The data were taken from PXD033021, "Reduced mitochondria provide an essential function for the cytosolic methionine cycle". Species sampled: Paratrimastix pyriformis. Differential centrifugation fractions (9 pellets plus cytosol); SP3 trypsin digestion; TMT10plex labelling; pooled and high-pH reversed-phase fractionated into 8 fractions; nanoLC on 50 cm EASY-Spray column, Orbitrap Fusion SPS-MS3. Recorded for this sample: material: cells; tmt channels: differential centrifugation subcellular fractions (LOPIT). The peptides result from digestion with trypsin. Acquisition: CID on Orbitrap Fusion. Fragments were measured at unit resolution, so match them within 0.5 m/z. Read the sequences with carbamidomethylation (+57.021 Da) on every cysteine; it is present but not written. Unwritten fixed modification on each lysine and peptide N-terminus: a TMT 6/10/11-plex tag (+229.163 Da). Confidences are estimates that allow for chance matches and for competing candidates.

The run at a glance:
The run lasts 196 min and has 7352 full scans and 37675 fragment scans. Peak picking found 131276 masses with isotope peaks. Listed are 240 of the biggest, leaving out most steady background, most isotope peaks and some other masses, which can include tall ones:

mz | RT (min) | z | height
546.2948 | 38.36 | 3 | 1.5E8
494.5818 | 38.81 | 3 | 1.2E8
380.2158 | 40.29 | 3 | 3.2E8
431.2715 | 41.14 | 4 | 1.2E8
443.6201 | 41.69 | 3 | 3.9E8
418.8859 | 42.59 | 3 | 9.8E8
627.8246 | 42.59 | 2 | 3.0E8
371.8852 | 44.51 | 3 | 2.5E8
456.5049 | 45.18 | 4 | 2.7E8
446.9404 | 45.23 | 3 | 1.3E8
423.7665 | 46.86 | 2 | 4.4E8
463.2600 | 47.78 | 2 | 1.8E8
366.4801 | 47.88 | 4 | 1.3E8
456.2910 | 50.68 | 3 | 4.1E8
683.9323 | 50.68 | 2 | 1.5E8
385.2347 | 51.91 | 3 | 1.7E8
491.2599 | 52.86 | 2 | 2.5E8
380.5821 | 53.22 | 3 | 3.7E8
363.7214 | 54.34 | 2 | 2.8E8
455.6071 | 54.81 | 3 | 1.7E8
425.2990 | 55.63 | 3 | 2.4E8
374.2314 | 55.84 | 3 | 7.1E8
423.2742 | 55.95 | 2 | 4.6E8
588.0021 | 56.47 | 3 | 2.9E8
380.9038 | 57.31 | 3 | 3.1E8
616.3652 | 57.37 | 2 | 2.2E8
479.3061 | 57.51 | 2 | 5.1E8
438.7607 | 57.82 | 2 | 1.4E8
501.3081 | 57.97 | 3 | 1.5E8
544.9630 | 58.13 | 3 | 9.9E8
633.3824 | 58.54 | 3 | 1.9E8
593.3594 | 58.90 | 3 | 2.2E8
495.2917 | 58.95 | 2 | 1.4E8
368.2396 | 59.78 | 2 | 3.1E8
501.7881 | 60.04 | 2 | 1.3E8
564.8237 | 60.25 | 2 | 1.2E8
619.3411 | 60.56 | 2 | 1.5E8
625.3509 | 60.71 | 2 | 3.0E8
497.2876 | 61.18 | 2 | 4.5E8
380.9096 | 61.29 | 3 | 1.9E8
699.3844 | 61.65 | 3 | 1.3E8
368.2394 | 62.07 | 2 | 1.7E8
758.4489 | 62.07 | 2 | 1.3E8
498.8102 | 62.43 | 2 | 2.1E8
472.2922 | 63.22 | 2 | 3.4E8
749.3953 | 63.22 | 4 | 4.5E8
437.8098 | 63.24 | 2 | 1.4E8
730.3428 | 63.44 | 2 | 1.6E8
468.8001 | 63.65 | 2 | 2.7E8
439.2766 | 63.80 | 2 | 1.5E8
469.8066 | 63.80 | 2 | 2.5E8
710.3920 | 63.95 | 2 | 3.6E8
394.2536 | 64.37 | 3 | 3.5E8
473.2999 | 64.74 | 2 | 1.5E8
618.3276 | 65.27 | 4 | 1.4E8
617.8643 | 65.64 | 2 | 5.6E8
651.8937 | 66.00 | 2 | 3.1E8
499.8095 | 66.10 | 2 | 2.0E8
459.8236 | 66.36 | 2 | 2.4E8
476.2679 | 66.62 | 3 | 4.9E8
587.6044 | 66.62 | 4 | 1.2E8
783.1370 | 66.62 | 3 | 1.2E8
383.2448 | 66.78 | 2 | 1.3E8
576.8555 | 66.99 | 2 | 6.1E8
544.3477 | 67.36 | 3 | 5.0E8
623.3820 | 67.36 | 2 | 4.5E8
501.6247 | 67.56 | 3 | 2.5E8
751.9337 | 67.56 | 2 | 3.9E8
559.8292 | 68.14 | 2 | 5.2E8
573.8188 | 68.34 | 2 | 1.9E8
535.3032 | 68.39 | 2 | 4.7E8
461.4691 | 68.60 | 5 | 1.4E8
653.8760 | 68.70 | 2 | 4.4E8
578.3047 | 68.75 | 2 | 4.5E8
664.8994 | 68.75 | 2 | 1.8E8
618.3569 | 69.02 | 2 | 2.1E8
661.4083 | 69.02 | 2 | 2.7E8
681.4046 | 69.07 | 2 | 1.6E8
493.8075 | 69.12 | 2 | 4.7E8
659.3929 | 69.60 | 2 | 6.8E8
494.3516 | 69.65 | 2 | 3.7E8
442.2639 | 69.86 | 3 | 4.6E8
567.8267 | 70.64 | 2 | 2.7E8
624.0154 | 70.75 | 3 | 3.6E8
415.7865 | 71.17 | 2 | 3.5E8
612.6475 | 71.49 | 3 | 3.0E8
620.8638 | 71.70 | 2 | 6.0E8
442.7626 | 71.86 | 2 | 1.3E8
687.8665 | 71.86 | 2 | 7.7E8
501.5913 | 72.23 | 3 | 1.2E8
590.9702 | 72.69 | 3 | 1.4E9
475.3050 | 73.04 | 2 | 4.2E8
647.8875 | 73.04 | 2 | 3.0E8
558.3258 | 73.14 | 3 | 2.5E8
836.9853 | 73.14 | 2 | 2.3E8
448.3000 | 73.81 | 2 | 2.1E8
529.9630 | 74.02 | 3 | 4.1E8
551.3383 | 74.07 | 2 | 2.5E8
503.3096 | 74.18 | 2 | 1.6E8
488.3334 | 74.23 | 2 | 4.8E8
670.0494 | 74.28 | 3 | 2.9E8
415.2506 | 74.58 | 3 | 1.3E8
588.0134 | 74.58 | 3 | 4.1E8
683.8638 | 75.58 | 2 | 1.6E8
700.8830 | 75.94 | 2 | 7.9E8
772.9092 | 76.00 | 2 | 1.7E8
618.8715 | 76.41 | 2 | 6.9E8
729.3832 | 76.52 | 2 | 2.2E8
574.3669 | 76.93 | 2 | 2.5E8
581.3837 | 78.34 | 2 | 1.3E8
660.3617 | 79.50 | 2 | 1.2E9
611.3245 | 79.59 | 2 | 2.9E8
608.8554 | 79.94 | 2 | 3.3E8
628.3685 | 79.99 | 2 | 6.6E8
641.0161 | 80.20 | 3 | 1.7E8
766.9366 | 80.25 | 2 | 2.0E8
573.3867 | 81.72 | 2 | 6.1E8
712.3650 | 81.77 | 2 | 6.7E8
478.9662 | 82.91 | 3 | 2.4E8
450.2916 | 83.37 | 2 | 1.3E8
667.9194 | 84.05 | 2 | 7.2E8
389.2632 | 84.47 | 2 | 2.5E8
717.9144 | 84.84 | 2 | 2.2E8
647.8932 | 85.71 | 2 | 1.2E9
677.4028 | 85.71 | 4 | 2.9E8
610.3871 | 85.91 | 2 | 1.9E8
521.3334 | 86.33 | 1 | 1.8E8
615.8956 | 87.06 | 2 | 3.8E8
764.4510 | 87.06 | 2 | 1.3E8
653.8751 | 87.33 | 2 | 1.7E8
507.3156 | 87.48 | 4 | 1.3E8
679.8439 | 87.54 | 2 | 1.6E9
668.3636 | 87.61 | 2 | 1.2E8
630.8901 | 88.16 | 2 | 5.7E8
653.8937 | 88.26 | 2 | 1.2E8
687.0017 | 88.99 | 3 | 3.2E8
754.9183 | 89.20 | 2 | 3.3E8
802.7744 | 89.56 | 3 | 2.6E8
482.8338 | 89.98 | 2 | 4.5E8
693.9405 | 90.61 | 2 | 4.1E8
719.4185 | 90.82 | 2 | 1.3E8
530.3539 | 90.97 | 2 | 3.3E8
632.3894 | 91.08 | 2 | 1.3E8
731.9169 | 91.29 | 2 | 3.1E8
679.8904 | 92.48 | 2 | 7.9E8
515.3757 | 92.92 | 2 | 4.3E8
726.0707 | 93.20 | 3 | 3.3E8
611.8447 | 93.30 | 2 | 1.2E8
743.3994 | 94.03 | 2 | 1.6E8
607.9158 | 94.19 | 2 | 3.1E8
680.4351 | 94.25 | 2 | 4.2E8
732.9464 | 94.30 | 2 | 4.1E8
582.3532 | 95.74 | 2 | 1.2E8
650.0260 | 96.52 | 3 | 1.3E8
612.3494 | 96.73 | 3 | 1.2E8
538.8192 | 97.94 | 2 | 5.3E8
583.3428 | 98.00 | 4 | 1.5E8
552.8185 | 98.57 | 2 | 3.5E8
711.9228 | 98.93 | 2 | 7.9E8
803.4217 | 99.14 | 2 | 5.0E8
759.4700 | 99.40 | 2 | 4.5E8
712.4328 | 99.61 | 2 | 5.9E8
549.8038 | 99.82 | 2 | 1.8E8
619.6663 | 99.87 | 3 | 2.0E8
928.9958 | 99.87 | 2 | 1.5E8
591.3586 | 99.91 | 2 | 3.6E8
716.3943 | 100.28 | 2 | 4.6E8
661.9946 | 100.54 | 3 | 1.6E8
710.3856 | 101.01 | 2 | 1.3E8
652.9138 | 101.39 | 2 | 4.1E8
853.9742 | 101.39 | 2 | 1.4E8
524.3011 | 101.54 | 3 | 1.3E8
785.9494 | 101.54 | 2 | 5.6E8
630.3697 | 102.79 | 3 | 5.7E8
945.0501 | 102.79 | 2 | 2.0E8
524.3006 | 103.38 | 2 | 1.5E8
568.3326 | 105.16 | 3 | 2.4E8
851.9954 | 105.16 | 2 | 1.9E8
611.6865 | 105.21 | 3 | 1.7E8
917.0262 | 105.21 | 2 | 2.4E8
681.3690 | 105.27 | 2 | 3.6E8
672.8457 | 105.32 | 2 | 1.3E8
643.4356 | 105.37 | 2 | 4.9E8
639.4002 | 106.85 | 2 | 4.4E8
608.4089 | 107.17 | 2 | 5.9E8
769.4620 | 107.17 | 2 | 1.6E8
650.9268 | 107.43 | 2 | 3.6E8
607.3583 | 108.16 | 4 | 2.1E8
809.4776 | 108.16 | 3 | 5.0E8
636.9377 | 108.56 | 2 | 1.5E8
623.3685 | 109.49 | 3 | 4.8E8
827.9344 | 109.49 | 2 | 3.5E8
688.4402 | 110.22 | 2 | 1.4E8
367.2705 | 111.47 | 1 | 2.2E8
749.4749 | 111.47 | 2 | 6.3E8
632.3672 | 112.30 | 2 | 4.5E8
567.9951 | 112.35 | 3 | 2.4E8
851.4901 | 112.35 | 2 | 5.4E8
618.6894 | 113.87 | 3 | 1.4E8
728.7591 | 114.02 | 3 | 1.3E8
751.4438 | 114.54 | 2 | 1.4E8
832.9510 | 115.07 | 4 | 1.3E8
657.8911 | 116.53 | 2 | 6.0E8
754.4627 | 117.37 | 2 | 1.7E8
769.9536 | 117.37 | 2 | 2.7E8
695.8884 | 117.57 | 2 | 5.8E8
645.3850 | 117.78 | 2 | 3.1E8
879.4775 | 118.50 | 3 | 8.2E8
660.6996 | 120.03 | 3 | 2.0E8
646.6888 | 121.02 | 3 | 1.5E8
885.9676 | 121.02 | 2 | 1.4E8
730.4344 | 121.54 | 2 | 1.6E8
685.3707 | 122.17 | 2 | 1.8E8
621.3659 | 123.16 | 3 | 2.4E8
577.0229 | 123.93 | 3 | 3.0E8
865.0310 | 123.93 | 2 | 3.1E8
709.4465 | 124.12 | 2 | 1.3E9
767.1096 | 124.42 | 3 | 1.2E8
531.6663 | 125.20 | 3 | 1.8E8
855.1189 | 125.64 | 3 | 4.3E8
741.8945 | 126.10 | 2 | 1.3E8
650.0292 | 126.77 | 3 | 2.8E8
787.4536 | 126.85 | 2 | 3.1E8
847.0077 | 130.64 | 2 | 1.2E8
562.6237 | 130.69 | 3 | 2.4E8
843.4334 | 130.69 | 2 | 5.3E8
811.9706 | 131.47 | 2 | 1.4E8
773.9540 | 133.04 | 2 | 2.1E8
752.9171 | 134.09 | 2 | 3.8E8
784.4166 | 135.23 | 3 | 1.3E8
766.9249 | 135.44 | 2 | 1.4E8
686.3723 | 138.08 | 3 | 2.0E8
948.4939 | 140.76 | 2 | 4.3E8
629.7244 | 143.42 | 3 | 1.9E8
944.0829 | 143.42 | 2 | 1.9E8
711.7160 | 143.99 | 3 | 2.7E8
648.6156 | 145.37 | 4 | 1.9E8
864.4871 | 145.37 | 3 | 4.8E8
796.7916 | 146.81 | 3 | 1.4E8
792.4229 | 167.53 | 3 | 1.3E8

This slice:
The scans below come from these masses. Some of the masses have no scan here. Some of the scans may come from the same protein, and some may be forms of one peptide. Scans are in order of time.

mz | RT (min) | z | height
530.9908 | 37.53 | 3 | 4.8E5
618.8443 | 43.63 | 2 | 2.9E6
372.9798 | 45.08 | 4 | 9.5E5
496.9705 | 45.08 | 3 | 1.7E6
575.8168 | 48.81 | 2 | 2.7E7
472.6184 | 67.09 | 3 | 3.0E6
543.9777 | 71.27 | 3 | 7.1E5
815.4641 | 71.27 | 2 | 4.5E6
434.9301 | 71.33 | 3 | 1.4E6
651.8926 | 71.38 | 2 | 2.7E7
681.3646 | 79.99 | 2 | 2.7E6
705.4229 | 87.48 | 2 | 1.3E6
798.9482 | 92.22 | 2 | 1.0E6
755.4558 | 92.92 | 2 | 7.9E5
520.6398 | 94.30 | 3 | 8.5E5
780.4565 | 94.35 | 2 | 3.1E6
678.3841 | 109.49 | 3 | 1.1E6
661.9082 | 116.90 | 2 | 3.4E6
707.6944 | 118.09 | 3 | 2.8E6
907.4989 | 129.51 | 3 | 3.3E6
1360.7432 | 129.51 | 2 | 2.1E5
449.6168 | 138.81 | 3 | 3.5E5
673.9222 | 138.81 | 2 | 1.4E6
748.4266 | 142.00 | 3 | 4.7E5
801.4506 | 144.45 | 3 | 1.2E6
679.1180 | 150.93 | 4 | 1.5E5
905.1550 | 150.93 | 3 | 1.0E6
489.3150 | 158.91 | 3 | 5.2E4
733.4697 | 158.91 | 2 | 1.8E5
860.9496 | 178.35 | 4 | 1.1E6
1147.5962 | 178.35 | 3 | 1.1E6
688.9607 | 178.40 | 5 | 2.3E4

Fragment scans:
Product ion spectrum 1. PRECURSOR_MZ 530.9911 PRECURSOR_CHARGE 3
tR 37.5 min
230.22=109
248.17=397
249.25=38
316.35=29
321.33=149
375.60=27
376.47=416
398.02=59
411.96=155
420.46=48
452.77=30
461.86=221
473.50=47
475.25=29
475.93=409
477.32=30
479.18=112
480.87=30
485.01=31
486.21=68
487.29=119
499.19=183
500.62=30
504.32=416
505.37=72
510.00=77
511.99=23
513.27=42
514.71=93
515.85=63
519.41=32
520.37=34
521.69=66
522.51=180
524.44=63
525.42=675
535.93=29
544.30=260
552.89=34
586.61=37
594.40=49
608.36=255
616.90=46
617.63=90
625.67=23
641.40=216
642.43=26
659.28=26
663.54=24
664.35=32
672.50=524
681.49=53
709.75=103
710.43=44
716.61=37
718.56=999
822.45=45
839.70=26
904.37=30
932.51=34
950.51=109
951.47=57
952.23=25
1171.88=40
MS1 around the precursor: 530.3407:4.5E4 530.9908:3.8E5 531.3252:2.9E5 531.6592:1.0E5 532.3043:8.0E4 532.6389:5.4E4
What each peak is: no assignments
Candidates: unidentified

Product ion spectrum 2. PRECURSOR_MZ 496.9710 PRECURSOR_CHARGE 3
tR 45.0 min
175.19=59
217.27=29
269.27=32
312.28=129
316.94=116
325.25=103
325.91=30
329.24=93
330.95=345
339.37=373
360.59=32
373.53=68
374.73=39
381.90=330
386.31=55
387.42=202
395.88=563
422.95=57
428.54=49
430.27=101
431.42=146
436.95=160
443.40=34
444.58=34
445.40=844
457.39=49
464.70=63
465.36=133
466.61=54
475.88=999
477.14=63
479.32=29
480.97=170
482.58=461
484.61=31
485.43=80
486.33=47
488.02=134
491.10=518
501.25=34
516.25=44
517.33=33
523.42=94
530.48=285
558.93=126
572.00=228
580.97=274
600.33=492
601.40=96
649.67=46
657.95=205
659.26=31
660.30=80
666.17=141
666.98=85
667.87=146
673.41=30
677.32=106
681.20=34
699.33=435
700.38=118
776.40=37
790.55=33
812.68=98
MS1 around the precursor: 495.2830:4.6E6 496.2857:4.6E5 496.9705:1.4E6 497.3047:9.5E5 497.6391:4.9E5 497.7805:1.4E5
What each peak is: 175.19 y1+ | 329.24 y3+ | 430.27 y4+ | 501.25 y5+ | 600.33 y6+ | 699.33 y7+ | 812.68 y8+ | 386.31 b1+ | 443.40 b2+ | 677.32 b4+ | 339.37 b4++ | 790.55 b5+ | 395.88 b5++ | 445.40 b6++ | 530.48 b8++ | 580.97 b9++ | 657.95 b11++ | 572.00 b9-H2O++ | 491.10 prec-H2O+++ | 601.40 y6+ 13C | 700.38 y7+ 13C
Candidates:
#1 RGPHIVVATPGR (0.99)
Source protein: RNA helicase (PAPYR_702, A0ABQ8UW72)

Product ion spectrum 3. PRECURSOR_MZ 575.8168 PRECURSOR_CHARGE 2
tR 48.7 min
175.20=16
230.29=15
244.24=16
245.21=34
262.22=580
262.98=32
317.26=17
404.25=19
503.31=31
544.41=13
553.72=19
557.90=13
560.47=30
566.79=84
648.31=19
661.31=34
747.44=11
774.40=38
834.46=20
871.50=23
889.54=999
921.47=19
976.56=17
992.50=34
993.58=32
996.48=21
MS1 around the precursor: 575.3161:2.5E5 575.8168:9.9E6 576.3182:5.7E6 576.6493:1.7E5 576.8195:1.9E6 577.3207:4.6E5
What each peak is: 175.20 y1+ | 262.22 y2+ | 834.46 y8+ | 317.26 b1+ | 404.25 b2+ | 503.31 b3+ | 560.47 b4+ | 661.31 b5+ | 774.40 b6+ | 889.54 b7+ | 976.56 b8+ | 245.21 y2-NH3+ | 871.50 b7-H2O+ | 566.79 prec-H2O++
Candidates:
#1 SSVGTLDSR (0.99)
Source protein: BOS complex subunit TMEM147 (PAPYR_3786, A0ABQ8UTJ4)

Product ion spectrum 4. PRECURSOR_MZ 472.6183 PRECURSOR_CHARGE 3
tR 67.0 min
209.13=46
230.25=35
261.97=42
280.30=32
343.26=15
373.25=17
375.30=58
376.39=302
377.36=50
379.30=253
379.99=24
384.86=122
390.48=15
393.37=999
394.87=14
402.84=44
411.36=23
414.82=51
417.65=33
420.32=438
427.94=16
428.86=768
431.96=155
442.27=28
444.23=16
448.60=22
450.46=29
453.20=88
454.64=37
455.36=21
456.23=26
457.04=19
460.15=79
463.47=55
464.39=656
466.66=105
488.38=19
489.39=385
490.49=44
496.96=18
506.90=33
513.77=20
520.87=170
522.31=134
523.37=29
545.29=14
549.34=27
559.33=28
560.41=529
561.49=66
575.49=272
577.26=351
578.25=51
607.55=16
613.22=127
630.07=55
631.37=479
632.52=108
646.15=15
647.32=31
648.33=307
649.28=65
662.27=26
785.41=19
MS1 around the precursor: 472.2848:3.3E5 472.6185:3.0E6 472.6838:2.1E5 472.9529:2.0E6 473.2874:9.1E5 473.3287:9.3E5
What each peak is: 376.39 y1+ | 489.39 y2+ | 560.41 y3+ | 631.37 y4+ | 384.86 y5++ | 577.26 b3+ | 648.33 b4+ | 785.41 b5+ | 393.37 b5++ | 428.86 b6++ | 464.39 b7++ | 559.33 b3-H2O+ | 549.34 a3+ | 420.32 a2+ or y6++ | 466.66 prec-H2O+++ | 490.49 y2+ 13C | 561.49 y3+ 13C | 578.25 b3+ 13C | 632.52 y4+ 13C | 649.28 b4+ 13C
Candidates:
#1 FAEAHAALK (0.95)
Source protein: N-alpha-acetyltransferase 25 (PAPYR_5013, A0ABQ8UIZ6)

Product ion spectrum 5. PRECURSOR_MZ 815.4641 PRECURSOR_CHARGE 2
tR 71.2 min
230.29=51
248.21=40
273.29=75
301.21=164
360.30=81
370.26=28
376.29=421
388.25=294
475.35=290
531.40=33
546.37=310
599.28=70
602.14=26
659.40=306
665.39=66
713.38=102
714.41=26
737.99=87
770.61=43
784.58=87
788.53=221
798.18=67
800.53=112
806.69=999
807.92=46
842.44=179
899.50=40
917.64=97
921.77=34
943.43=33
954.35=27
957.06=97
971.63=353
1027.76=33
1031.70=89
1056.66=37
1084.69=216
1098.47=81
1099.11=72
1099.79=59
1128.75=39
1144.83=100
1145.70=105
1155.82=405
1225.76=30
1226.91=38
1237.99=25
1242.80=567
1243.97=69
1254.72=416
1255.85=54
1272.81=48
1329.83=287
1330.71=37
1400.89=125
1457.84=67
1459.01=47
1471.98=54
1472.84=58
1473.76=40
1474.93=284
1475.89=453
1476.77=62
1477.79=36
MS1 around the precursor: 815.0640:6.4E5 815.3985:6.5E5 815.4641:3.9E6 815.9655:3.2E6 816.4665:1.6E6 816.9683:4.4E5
What each peak is: 376.29 y1+ | 475.35 y2+ | 546.37 y3+ | 659.40 y4+ | 788.53 y5+ | 917.64 y6+ | 1031.70 y7+ | 1145.70 y8+ | 1242.80 y9+ | 1329.83 y10+ | 665.39 y10++ | 301.21 b1+ | 388.25 b2+ | 599.28 b4+ | 713.38 b5+ | 842.44 b6+ | 971.63 b7+ | 1084.69 b8+ | 1155.82 b9+ | 1254.72 b10+ | 770.61 y5-H2O+ | 899.50 y6-H2O+ | 1128.75 y8-NH3+ | 1225.76 y9-NH3+ | 370.26 b2-H2O+ | 273.29 a1+ | 360.30 a2+ | 943.43 a7+ | 1056.66 a8+ | 806.69 prec-H2O++ | 714.41 b5+ 13C | 1243.97 y9+ 13C | 1255.85 b10+ 13C | 1330.71 y10+ 13C
Candidates:
#1 ASPNNEELAVK (0.99)
Source protein: N-alpha-acetyltransferase 25 (PAPYR_5013, A0ABQ8UIZ6)

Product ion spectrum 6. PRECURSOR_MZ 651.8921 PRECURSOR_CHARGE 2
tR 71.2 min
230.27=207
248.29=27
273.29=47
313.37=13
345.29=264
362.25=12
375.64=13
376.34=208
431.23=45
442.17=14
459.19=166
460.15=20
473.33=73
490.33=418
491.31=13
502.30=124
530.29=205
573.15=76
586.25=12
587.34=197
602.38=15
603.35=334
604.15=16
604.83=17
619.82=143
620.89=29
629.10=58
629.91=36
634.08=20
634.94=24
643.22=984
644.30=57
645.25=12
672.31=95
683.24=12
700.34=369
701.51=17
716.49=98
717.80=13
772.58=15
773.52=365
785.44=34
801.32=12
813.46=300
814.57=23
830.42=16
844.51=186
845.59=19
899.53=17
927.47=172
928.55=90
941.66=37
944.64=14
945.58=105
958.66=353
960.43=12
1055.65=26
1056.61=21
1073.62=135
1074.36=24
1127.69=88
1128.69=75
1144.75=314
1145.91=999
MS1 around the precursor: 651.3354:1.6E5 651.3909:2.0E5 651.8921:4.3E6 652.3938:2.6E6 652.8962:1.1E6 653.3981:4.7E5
What each peak is: 376.34 y1+ | 490.33 y2+ | 603.35 y3+ | 716.49 y4+ | 773.52 y5+ | 844.51 y6+ | 958.66 y7+ | 345.29 b1+ | 459.19 b2+ | 530.29 b3+ | 587.34 b4+ | 700.34 b5+ | 813.46 b6+ | 927.47 b7+ | 473.33 y2-NH3+ | 941.66 y7-NH3+ | 431.23 a2+ | 502.30 a3+ | 785.44 a6+ | 643.22 prec-H2O++ | 460.15 b2+ 13C | 491.31 y2+ 13C | 604.15 y3+ 13C | 701.51 b5+ 13C | 814.57 b6+ 13C | 845.59 y6+ 13C | 928.55 b7+ 13C
Candidates:
#1 DNAGLINK (0.99)
Source protein: Glycine cleavage system H protein (PAPYR_640, B0F467)

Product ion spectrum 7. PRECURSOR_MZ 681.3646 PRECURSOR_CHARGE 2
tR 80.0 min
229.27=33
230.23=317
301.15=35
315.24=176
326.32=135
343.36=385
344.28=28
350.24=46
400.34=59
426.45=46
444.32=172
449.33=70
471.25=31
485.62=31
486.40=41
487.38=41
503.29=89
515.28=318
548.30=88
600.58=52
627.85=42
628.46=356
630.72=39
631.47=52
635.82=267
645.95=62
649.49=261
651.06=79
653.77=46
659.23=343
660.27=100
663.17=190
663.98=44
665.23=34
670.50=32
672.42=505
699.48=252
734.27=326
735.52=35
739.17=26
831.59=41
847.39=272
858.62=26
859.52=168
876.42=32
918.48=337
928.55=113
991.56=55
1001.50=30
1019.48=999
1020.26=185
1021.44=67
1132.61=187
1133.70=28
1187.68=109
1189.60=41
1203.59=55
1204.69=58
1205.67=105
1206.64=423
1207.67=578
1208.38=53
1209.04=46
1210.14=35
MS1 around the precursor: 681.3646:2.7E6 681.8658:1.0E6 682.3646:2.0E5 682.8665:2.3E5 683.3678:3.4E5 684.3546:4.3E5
What each peak is: 503.29 y4+ | 663.17 y5+ | 734.27 y6+ | 847.39 y7+ | 918.48 y8+ | 1019.48 y9+ | 444.32 b2+ | 515.28 b3+ | 628.46 b4+ | 699.48 b5+ | 859.52 b6+ | 1187.68 b9+ | 426.45 b2-H2O+ | 315.24 a1+ | 600.58 a4+ | 831.59 a6+ | 991.56 a7+ | 343.36 b1+ or y3+ | 672.42 prec-H2O++ | 663.98 y5+ 13C
Candidates:
#1 LTALACCPAR (0.99)
Source protein: N-alpha-acetyltransferase 25 (PAPYR_5013, A0ABQ8UIZ6)

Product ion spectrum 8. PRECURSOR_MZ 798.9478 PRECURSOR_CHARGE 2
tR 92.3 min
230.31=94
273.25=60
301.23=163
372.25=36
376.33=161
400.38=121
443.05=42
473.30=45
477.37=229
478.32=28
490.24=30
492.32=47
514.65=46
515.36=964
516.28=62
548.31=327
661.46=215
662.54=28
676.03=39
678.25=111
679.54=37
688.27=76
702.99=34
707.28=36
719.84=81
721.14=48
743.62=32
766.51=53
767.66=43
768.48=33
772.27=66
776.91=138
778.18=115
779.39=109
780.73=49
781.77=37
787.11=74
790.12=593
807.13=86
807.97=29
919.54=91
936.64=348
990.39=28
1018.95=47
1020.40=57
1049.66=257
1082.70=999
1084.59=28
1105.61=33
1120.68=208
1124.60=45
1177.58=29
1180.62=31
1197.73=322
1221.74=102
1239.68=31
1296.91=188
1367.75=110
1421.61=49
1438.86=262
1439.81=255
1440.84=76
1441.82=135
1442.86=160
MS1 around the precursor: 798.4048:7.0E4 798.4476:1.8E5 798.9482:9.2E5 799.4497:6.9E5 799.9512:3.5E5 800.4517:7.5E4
What each peak is: 376.33 y1+ | 477.37 y2+ | 548.31 y3+ | 661.46 y4+ | 919.54 y6+ | 1082.70 y7+ | 1197.73 y8+ | 1296.91 y9+ | 301.23 b1+ | 400.38 b2+ | 515.36 b3+ | 678.25 b4+ | 936.64 b6+ | 1049.66 b7+ | 1120.68 b8+ | 1221.74 b9+ | 1180.62 y8-NH3+ | 273.25 a1+ | 372.25 a2+ | 790.12 prec-H2O++ | 478.32 y2+ 13C | 516.28 b3+ 13C | 662.54 y4+ 13C
Candidates:
#1 AVDYEEIATK (0.99)
Source protein: Emp24/gp25L/p24 family protein (PAPYR_7325, A0ABQ8UFQ6)

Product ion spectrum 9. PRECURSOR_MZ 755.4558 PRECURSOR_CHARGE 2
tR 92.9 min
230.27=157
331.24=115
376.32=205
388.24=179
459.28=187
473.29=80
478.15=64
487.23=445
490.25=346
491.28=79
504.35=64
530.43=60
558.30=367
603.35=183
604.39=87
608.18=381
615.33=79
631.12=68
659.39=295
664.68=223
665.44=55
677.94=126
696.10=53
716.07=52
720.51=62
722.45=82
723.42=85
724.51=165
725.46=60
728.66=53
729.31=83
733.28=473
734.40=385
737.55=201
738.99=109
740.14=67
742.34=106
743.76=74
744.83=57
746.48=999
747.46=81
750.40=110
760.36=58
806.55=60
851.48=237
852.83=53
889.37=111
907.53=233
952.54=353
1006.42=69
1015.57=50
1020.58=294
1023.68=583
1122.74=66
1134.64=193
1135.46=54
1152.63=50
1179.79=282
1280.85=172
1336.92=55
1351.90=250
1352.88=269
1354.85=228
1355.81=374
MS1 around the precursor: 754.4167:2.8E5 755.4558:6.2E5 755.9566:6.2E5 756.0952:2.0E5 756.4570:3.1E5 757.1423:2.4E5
What each peak is: 376.32 y1+ | 490.25 y2+ | 603.35 y3+ | 750.40 y4+ | 851.48 y5+ | 952.54 y6+ | 1023.68 y7+ | 1122.74 y8+ | 1179.79 y9+ | 331.24 b1+ | 388.24 b2+ | 487.23 b3+ | 558.30 b4+ | 659.39 b5+ | 760.36 b6+ | 907.53 b7+ | 1020.58 b8+ | 1134.64 b9+ | 473.29 y2-NH3+ | 742.34 b6-H2O+ | 459.28 a3+ | 530.43 a4+ | 746.48 prec-H2O++ | 491.28 y2+ 13C | 604.39 y3+ 13C | 1135.46 b9+ 13C
Candidates:
#1 TGVATTFINK (0.99)
Source protein: RNA helicase (PAPYR_702, A0ABQ8UW72)

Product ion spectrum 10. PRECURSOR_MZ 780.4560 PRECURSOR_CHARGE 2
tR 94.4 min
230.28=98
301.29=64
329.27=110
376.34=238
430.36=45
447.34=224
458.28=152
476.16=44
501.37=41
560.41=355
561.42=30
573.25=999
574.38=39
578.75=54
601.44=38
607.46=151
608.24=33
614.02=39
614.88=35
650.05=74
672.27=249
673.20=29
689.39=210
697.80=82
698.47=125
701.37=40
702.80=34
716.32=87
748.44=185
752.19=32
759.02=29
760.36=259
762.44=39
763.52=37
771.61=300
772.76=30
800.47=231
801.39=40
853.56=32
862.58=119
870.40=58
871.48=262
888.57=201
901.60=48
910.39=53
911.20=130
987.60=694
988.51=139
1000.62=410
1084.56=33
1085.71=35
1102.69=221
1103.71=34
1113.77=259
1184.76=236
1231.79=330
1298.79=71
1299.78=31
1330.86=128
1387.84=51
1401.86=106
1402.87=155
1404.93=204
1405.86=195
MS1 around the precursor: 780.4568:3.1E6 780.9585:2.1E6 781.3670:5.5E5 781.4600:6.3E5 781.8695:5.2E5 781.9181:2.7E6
What each peak is: 376.34 y1+ | 447.34 y2+ | 560.41 y3+ | 689.39 y4+ | 888.57 y6+ | 987.60 y7+ | 1102.69 y8+ | 1231.79 y9+ | 329.27 b1+ | 458.28 b2+ | 573.25 b3+ | 672.27 b4+ | 800.47 b5+ | 871.48 b6+ | 1000.62 b7+ | 1113.77 b8+ | 1184.76 b9+ | 1084.56 y8-H2O+ | 607.46 y9-H2O++ | 853.56 b6-H2O+ | 301.29 a1+ | 771.61 prec-H2O++ | 561.42 y3+ 13C | 574.38 b3+ 13C | 673.20 b4+ 13C | 801.39 b5+ 13C | 988.51 y7+ 13C | 1103.71 y8+ 13C
Candidates:
#1 VEDVQAELAK (0.99)
Source protein: RNA helicase (PAPYR_702, A0ABQ8UW72)

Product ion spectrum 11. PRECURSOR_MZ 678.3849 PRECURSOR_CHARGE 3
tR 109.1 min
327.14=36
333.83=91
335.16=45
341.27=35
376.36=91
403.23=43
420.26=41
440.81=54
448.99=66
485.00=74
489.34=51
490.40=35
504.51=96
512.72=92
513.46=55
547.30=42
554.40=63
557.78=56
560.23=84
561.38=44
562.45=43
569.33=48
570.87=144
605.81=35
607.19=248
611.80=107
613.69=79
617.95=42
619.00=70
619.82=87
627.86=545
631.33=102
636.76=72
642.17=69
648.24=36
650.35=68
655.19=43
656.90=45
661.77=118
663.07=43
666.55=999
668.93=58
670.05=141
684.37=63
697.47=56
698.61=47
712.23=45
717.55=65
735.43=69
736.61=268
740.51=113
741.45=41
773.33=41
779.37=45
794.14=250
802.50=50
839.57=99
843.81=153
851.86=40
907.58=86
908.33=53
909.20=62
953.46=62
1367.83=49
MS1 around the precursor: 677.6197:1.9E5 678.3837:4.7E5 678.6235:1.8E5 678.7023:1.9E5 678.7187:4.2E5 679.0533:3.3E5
What each peak is: 569.33 y5+ | 666.55 y6+ | 333.83 y6++ | 740.51 b4+ | 839.57 b5+ | 485.00 b6++ | 513.46 b7++ | 570.87 b8++ | 627.86 b9++ | 1367.83 b10+ | 684.37 b10++ | 504.51 b7-H2O++ or y9++ | 741.45 b4+ 13C
Candidates:
#1 FHIIVEGDNIPPPISR (0.99)
Source protein: RNA helicase (PAPYR_702, A0ABQ8UW72)

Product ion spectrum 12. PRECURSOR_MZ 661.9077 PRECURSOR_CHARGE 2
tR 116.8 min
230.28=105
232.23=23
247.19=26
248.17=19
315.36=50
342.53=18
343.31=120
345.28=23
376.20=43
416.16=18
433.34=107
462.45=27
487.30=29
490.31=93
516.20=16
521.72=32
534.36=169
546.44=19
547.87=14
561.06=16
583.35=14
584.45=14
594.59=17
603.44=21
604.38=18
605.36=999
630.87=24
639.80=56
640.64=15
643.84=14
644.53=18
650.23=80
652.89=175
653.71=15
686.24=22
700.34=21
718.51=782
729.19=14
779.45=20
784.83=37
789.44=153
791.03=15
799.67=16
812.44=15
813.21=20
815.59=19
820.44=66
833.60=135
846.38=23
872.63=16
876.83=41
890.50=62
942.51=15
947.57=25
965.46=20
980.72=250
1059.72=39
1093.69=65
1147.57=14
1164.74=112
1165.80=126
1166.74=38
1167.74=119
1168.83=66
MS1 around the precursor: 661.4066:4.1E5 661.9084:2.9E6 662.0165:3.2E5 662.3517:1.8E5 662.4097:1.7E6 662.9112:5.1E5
What each peak is: 376.20 y1+ | 433.34 y2+ | 534.36 y3+ | 718.51 y5+ | 833.60 y6+ | 980.72 y7+ | 343.31 b1+ | 490.31 b2+ | 789.44 b5+ | 890.50 b6+ | 947.57 b7+ | 315.36 a1+ | 462.45 a2+ | 605.36 y4+ or b3+ | 652.89 prec-H2O++
Candidates:
#1 LFDLATGK (0.99)
Source protein: Intraflagellar transport protein 80 (PAPYR_3950, A0ABQ8UN38)

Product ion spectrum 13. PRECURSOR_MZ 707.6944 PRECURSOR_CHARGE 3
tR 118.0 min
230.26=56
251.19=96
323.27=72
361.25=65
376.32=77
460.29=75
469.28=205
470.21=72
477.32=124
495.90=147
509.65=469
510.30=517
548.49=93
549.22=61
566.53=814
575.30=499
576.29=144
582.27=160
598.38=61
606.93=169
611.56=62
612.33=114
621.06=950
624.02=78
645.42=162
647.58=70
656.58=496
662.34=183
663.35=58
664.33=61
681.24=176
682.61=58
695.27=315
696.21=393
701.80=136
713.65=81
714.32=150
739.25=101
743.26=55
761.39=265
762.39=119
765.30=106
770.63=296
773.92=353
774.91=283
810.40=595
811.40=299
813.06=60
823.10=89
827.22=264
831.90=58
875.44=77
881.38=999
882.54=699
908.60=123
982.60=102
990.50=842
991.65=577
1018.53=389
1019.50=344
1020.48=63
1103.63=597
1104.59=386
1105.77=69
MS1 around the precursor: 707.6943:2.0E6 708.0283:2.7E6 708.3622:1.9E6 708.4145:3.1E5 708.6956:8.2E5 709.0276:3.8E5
What each peak is: 469.28 y3+ | 582.27 y4+ | 695.27 y5+ | 810.40 y6+ | 881.38 y7+ | 1018.53 y8+ | 509.65 y8++ | 566.53 y9++ | 624.02 y10++ | 681.24 y11++ | 773.92 y13++ | 831.90 y14++ | 361.25 b1+ | 460.29 b2+ | 575.30 b3+ | 662.34 b4+ | 761.39 b5+ | 875.44 b6+ | 990.50 b7+ | 495.90 b7++ | 1103.63 b8+ | 621.06 b9++ | 656.58 b10++ | 714.32 b11++ | 770.63 b12++ | 827.22 b13++ | 908.60 b14++ | 701.80 prec-H2O+++ | 470.21 y3+ 13C | 576.29 b3+ 13C | 663.35 b4+ 13C | 762.39 b5+ 13C | 811.40 y6+ 13C | 882.54 y7+ 13C | 991.65 b7+ 13C | 1104.59 b8+ 13C
Candidates:
#1 MVDSVNDLHADLIYMR (0.99)
Source protein: Emp24/gp25L/p24 family protein (PAPYR_7325, A0ABQ8UFQ6)

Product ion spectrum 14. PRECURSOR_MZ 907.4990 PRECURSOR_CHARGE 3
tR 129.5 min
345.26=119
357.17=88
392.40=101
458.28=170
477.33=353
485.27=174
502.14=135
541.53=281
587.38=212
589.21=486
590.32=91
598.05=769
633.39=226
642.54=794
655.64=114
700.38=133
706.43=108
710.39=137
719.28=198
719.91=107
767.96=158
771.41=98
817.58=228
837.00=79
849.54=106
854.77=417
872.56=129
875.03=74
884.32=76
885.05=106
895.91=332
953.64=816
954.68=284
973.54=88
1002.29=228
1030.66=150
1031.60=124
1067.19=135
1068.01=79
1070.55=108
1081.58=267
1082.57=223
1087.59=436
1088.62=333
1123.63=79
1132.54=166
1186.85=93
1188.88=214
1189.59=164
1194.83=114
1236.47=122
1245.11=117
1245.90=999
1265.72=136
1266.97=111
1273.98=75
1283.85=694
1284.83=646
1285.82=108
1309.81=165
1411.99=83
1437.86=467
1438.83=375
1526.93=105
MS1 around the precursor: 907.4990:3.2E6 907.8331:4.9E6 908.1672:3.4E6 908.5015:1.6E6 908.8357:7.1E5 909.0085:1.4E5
What each peak is: 345.26 y3+ | 458.28 y4+ | 587.38 y5+ | 700.38 y6+ | 771.41 y7+ | 872.56 y8+ | 973.54 y9+ | 1030.66 y10+ | 1087.59 y11+ | 1186.85 y12+ | 1283.85 y13+ | 642.54 y13++ | 1411.99 y14+ | 706.43 y14++ | 1526.93 y15+ | 884.32 y17++ | 502.14 b3+ | 589.21 b4+ | 953.64 b8+ | 477.33 b8++ | 1081.58 b9+ | 1194.83 b10+ | 598.05 b10++ | 1309.81 b11+ | 655.64 b11++ | 1437.86 b12+ | 767.96 b13++ | 817.58 b14++ | 1132.54 b21++ | 1188.88 b22++ | 1245.11 b23++ | 1273.98 b24++ | 1070.55 y11-NH3+ | 485.27 b3-NH3+ | 710.39 b12-H2O++ | 837.00 b15-H2O++ | 1002.29 b19-H2O++ | 1236.47 b23-H2O++ | 590.32 b4+ 13C | 954.68 b8+ 13C | 1031.60 y10+ 13C | 1082.57 b9+ 13C | 1088.62 y11+ 13C | 1284.83 y13+ 13C | 1438.83 b12+ 13C
Candidates:
#1 SANSPPAVQIDQPVGGTTALELIGR (0.99)
Source protein: Phospholipid/glycerol acyltransferase domain-containing protein (PAPYR_6060, A0ABQ8UII0)

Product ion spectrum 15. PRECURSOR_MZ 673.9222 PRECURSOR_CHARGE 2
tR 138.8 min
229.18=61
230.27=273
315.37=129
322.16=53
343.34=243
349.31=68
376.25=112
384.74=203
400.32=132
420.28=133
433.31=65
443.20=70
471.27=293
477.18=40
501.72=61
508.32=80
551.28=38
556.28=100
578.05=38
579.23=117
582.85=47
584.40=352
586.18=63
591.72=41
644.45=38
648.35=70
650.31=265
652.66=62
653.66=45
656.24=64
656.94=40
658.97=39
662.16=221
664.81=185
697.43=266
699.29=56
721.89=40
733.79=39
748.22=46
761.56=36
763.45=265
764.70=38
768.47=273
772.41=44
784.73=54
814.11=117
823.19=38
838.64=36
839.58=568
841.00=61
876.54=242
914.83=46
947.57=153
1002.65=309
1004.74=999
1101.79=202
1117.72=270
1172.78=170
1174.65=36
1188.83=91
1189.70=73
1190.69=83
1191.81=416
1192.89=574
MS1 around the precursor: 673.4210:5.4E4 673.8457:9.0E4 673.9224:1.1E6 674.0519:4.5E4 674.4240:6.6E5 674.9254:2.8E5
What each peak is: 508.32 y4+ | 579.23 y5+ | 650.31 y6+ | 763.45 y7+ | 876.54 y8+ | 947.57 y9+ | 1004.74 y10+ | 343.34 b1+ | 400.32 b2+ | 471.27 b3+ | 584.40 b4+ | 697.43 b5+ | 768.47 b6+ | 839.58 b7+ | 1002.65 b8+ | 1101.79 b9+ | 1172.78 b10+ | 229.18 y2-NH3+ | 315.37 a1+ | 664.81 prec-H2O++
Candidates:
#1 LGALLAAYVAR (0.99)
Source protein: N-alpha-acetyltransferase 25 (PAPYR_5013, A0ABQ8UIZ6)

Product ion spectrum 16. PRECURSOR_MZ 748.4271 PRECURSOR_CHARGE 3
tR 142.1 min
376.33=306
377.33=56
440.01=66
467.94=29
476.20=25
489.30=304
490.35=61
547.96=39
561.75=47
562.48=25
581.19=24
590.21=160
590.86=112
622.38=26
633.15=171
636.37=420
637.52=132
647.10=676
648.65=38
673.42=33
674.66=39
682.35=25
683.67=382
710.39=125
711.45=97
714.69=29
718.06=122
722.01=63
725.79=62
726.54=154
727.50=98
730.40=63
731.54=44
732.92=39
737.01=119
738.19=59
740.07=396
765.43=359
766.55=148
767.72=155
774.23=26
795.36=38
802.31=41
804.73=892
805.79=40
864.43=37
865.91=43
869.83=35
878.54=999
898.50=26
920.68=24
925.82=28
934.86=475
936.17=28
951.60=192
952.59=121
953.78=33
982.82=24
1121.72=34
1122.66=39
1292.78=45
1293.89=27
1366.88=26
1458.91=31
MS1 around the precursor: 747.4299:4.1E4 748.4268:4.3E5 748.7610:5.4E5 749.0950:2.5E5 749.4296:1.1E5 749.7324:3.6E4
What each peak is: 376.33 y1+ | 489.30 y2+ | 636.37 y3+ | 765.43 y4+ | 951.60 y5+ | 1121.72 y7+ | 683.67 y9++ | 767.72 y11++ | 710.39 b4+ | 1122.66 b8+ | 590.21 b9++ | 1292.78 b10+ | 647.10 b10++ | 740.07 b11++ | 804.73 b12++ | 934.86 b14++ | 795.36 b12-H2O++ | 682.35 a4+ | 377.33 y1+ 13C | 490.35 y2+ 13C | 637.52 y3+ 13C | 766.55 y4+ 13C | 952.59 y5+ 13C | 1293.89 b10+ 13C
Candidates:
#1 IHTEPAPFGLWEFIK (0.99)
Source protein: Phospholipid/glycerol acyltransferase domain-containing protein (PAPYR_6060, A0ABQ8UII0)

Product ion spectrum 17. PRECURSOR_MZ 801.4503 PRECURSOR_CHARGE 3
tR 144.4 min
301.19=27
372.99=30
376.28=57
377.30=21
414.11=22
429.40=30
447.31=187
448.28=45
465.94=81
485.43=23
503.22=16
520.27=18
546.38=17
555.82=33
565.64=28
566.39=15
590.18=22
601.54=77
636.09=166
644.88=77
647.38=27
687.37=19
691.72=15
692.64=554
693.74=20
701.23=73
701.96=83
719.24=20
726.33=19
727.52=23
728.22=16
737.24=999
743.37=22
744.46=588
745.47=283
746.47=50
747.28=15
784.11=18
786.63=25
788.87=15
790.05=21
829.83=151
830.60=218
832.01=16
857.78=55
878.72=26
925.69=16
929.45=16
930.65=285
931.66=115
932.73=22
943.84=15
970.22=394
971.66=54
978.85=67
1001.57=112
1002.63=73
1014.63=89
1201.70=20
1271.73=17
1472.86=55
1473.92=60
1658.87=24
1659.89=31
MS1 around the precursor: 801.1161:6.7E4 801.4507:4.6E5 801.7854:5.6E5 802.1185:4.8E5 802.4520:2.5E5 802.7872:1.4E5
What each peak is: 376.28 y1+ | 447.31 y2+ | 647.38 y4+ | 744.46 y5+ | 372.99 y5++ | 930.65 y6+ | 465.94 y6++ | 1001.57 y7+ | 590.18 b3+ | 687.37 b4+ | 786.63 b5+ | 644.88 b10++ | 701.23 b11++ | 1472.86 b12+ | 737.24 b12++ | 1658.87 b13+ | 829.83 b13++ | 878.72 b14++ | 727.52 y5-NH3+ | 636.09 b10-H2O++ | 692.64 b11-H2O++ | 377.30 y1+ 13C | 448.28 y2+ 13C | 745.47 y5+ 13C | 931.66 y6+ 13C | 1002.63 y7+ 13C | 1473.92 b12+ 13C
Candidates:
#1 LSCPVAICASLAWPTVAK (0.99)
Source protein: BOS complex subunit TMEM147 (PAPYR_3786, A0ABQ8UTJ4)

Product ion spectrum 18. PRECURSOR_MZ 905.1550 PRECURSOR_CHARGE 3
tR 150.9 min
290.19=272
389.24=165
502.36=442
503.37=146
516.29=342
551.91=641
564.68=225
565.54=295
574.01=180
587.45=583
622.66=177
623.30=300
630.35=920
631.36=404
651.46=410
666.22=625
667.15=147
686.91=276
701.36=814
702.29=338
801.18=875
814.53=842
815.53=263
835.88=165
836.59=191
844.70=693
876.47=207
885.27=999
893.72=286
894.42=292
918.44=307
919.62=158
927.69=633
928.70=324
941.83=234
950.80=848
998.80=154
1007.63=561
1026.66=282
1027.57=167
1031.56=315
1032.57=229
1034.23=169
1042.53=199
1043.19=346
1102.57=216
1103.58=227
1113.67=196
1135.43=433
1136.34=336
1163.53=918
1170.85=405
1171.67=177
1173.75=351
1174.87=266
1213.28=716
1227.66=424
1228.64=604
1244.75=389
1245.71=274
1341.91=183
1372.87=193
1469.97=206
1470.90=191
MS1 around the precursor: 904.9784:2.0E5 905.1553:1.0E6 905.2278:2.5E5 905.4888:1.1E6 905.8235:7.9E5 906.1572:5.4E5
What each peak is: 290.19 y2+ | 389.24 y3+ | 502.36 y4+ | 630.35 y5+ | 701.36 y6+ | 814.53 y7+ | 927.69 y8+ | 1026.66 y9+ | 1113.67 y10+ | 1227.66 y11+ | 1341.91 y12+ | 1469.97 y14+ | 918.44 b7+ | 1031.56 b8+ | 1102.57 b9+ | 1173.75 b10+ | 1244.75 b11+ | 651.46 b12++ | 1372.87 b13+ | 686.91 b13++ | 801.18 b15++ | 844.70 b16++ | 894.42 b17++ | 950.80 b18++ | 1042.53 b20++ | 1163.53 b22++ | 885.27 b17-H2O++ | 941.83 b18-H2O++ | 631.36 y5+ 13C | 702.29 y6+ 13C | 815.53 y7+ 13C | 919.62 b7+ 13C | 928.70 y8+ 13C | 1027.57 y9+ 13C | 1032.57 b8+ 13C | 1174.87 b10+ 13C | 1245.71 b11+ 13C | 1470.90 y14+ 13C
Candidates:
#1 WSADGTAIAAAGANNSVILAQLVDR (0.99)
Source protein: Intraflagellar transport protein 80 (PAPYR_3950, A0ABQ8UN38)

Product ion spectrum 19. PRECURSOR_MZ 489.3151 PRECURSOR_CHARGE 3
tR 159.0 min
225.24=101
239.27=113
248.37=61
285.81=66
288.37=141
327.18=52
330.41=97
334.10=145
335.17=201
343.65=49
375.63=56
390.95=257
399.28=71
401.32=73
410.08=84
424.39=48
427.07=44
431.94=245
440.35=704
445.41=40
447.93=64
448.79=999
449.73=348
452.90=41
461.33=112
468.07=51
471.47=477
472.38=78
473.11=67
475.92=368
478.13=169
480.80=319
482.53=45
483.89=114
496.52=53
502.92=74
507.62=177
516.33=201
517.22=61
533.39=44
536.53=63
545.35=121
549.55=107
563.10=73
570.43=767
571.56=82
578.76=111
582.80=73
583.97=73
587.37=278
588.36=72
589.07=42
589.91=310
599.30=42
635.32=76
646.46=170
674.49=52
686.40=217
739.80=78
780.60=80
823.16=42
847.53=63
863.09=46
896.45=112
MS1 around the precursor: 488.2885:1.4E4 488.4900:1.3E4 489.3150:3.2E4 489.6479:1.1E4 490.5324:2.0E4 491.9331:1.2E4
What each peak is: 401.32 y3+ | 516.33 y4+ | 587.37 y5+ | 686.40 y6+ | 343.65 y6++ | 896.45 y8+ | 448.79 y8++ | 471.47 b3+ | 570.43 b4+ | 780.60 b6+ | 390.95 b6++ | 440.35 b7++ | 475.92 b8++ | 533.39 b9++ | 589.91 b10++ | 646.46 b11++ | 472.38 b3+ 13C | 517.22 y4+ 13C | 571.56 b4+ 13C | 588.36 y5+ 13C
Candidates:
#1 AGIVPLVADLLR (0.99)
Source protein: Uncharacterized protein (PAPYR_1040, A0ABQ8UVI3)

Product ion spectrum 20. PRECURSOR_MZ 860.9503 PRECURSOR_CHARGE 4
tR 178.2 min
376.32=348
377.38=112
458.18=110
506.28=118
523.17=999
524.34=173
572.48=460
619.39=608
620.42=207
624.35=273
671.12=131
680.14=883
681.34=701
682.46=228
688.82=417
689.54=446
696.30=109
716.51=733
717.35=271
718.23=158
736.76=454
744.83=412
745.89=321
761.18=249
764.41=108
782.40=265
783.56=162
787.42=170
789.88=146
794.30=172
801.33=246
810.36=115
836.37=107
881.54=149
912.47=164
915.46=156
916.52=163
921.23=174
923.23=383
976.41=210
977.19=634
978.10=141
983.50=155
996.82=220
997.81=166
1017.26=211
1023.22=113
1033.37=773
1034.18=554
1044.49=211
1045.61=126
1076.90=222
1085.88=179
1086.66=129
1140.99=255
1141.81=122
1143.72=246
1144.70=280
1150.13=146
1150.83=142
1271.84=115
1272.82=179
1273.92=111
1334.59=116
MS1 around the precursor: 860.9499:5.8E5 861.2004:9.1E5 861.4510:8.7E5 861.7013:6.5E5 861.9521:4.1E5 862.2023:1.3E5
What each peak is: 376.32 y1+ | 523.17 y2+ | 624.35 y3+ | 782.40 y5+ | 881.54 y6+ | 688.82 y11++ | 810.36 y13++ | 1085.88 y17++ | 506.28 b2+ | 619.39 b3+ | 716.51 b4+ | 787.42 b5+ | 915.46 b6+ | 1044.49 b7+ | 1143.72 b8+ | 572.48 b8++ | 976.41 b14++ | 1033.37 b15++ | 764.41 y5-H2O+ | 1271.84 b9+ or b20-H2O++ | 524.34 y2+ 13C | 620.42 b3+ 13C | 717.35 b4+ 13C | 783.56 y5+ 13C | 1045.61 b7+ 13C
Candidates:
#1 FELPAQEVQCFDEELPGDLLVTGTFK (0.99)
Source protein: Emp24/gp25L/p24 family protein (PAPYR_7325, A0ABQ8UFQ6)

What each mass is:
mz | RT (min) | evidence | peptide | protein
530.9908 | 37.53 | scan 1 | not assigned | -
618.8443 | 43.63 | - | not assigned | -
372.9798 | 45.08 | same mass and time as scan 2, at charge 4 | RGPHIVVATPGR | RNA helicase (A0ABQ8UW72)
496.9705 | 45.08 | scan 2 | RGPHIVVATPGR | RNA helicase (A0ABQ8UW72)
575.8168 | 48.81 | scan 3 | SSVGTLDSR | BOS complex subunit TMEM147 (A0ABQ8UTJ4)
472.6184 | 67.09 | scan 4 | FAEAHAALK | N-alpha-acetyltransferase 25 (A0ABQ8UIZ6)
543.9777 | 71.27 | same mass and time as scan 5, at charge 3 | ASPNNEELAVK | N-alpha-acetyltransferase 25 (A0ABQ8UIZ6)
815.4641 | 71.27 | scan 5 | ASPNNEELAVK | N-alpha-acetyltransferase 25 (A0ABQ8UIZ6)
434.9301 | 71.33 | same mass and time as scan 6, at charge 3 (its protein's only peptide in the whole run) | DNAGLINK | Glycine cleavage system H protein (B0F467) (rests on one peptide)
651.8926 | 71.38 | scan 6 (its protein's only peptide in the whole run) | DNAGLINK | Glycine cleavage system H protein (B0F467) (rests on one peptide)
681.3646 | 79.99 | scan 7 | LTALACCPAR | N-alpha-acetyltransferase 25 (A0ABQ8UIZ6)
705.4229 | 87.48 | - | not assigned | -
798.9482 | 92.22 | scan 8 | AVDYEEIATK | Emp24/gp25L/p24 family protein (A0ABQ8UFQ6)
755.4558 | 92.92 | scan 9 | TGVATTFINK | RNA helicase (A0ABQ8UW72)
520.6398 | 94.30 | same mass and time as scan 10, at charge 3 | VEDVQAELAK | RNA helicase (A0ABQ8UW72)
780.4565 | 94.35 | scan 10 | VEDVQAELAK | RNA helicase (A0ABQ8UW72)
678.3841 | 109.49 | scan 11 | FHIIVEGDNIPPPISR | RNA helicase (A0ABQ8UW72)
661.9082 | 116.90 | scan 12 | LFDLATGK | Intraflagellar transport protein 80 (A0ABQ8UN38)
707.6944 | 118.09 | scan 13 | MVDSVNDLHADLIYMR | Emp24/gp25L/p24 family protein (A0ABQ8UFQ6)
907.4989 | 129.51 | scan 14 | SANSPPAVQIDQPVGGTTALELIGR | Phospholipid/glycerol acyltransferase domain-containing protein (A0ABQ8UII0)
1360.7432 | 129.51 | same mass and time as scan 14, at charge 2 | SANSPPAVQIDQPVGGTTALELIGR | Phospholipid/glycerol acyltransferase domain-containing protein (A0ABQ8UII0)
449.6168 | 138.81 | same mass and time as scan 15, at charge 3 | LGALLAAYVAR | N-alpha-acetyltransferase 25 (A0ABQ8UIZ6)
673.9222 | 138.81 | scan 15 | LGALLAAYVAR | N-alpha-acetyltransferase 25 (A0ABQ8UIZ6)
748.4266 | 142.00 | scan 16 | IHTEPAPFGLWEFIK | Phospholipid/glycerol acyltransferase domain-containing protein (A0ABQ8UII0)
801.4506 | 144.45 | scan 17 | LSCPVAICASLAWPTVAK | BOS complex subunit TMEM147 (A0ABQ8UTJ4)
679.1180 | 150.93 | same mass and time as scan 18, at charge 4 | WSADGTAIAAAGANNSVILAQLVDR | Intraflagellar transport protein 80 (A0ABQ8UN38)
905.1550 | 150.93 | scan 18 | WSADGTAIAAAGANNSVILAQLVDR | Intraflagellar transport protein 80 (A0ABQ8UN38)
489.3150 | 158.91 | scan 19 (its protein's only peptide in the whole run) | AGIVPLVADLLR | Uncharacterized protein (A0ABQ8UVI3) (rests on one peptide)
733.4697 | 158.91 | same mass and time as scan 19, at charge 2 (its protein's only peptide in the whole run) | AGIVPLVADLLR | Uncharacterized protein (A0ABQ8UVI3) (rests on one peptide)
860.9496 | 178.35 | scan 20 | FELPAQEVQCFDEELPGDLLVTGTFK | Emp24/gp25L/p24 family protein (A0ABQ8UFQ6)
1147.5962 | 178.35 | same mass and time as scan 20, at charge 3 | FELPAQEVQCFDEELPGDLLVTGTFK | Emp24/gp25L/p24 family protein (A0ABQ8UFQ6)
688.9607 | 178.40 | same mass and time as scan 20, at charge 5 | FELPAQEVQCFDEELPGDLLVTGTFK | Emp24/gp25L/p24 family protein (A0ABQ8UFQ6)

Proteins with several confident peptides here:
- Scans 2, 9, 10 and 11: 4 peptides of RNA helicase (PAPYR_702, A0ABQ8UW72). These scans cover residues 92-101, 158-173, 315-326 and 532-541 of its 614 residues.
- Scans 3 and 17: 2 peptides of BOS complex subunit TMEM147 (PAPYR_3786, A0ABQ8UTJ4). These scans cover residues 88-96 and 168-185 of its 221 residues.
- Scans 4, 5, 7 and 15: 4 peptides of N-alpha-acetyltransferase 25 (PAPYR_5013, A0ABQ8UIZ6). These scans cover residues 103-113, 200-208, 379-389 and 1136-1145 of its 1157 residues.
- Scans 8, 13 and 20: 3 peptides of Emp24/gp25L/p24 family protein (PAPYR_7325, A0ABQ8UFQ6). These scans cover residues 19-44, 118-127 and 141-156 of its 209 residues.
- Scans 12 and 18: 2 peptides of Intraflagellar transport protein 80 (PAPYR_3950, A0ABQ8UN38). These scans cover residues 330-354 and 540-547 of its 871 residues.
- Scans 14 and 16: 2 peptides of Phospholipid/glycerol acyltransferase domain-containing protein (PAPYR_6060, A0ABQ8UII0). These scans cover residues 21-35 and 215-239 of its 527 residues.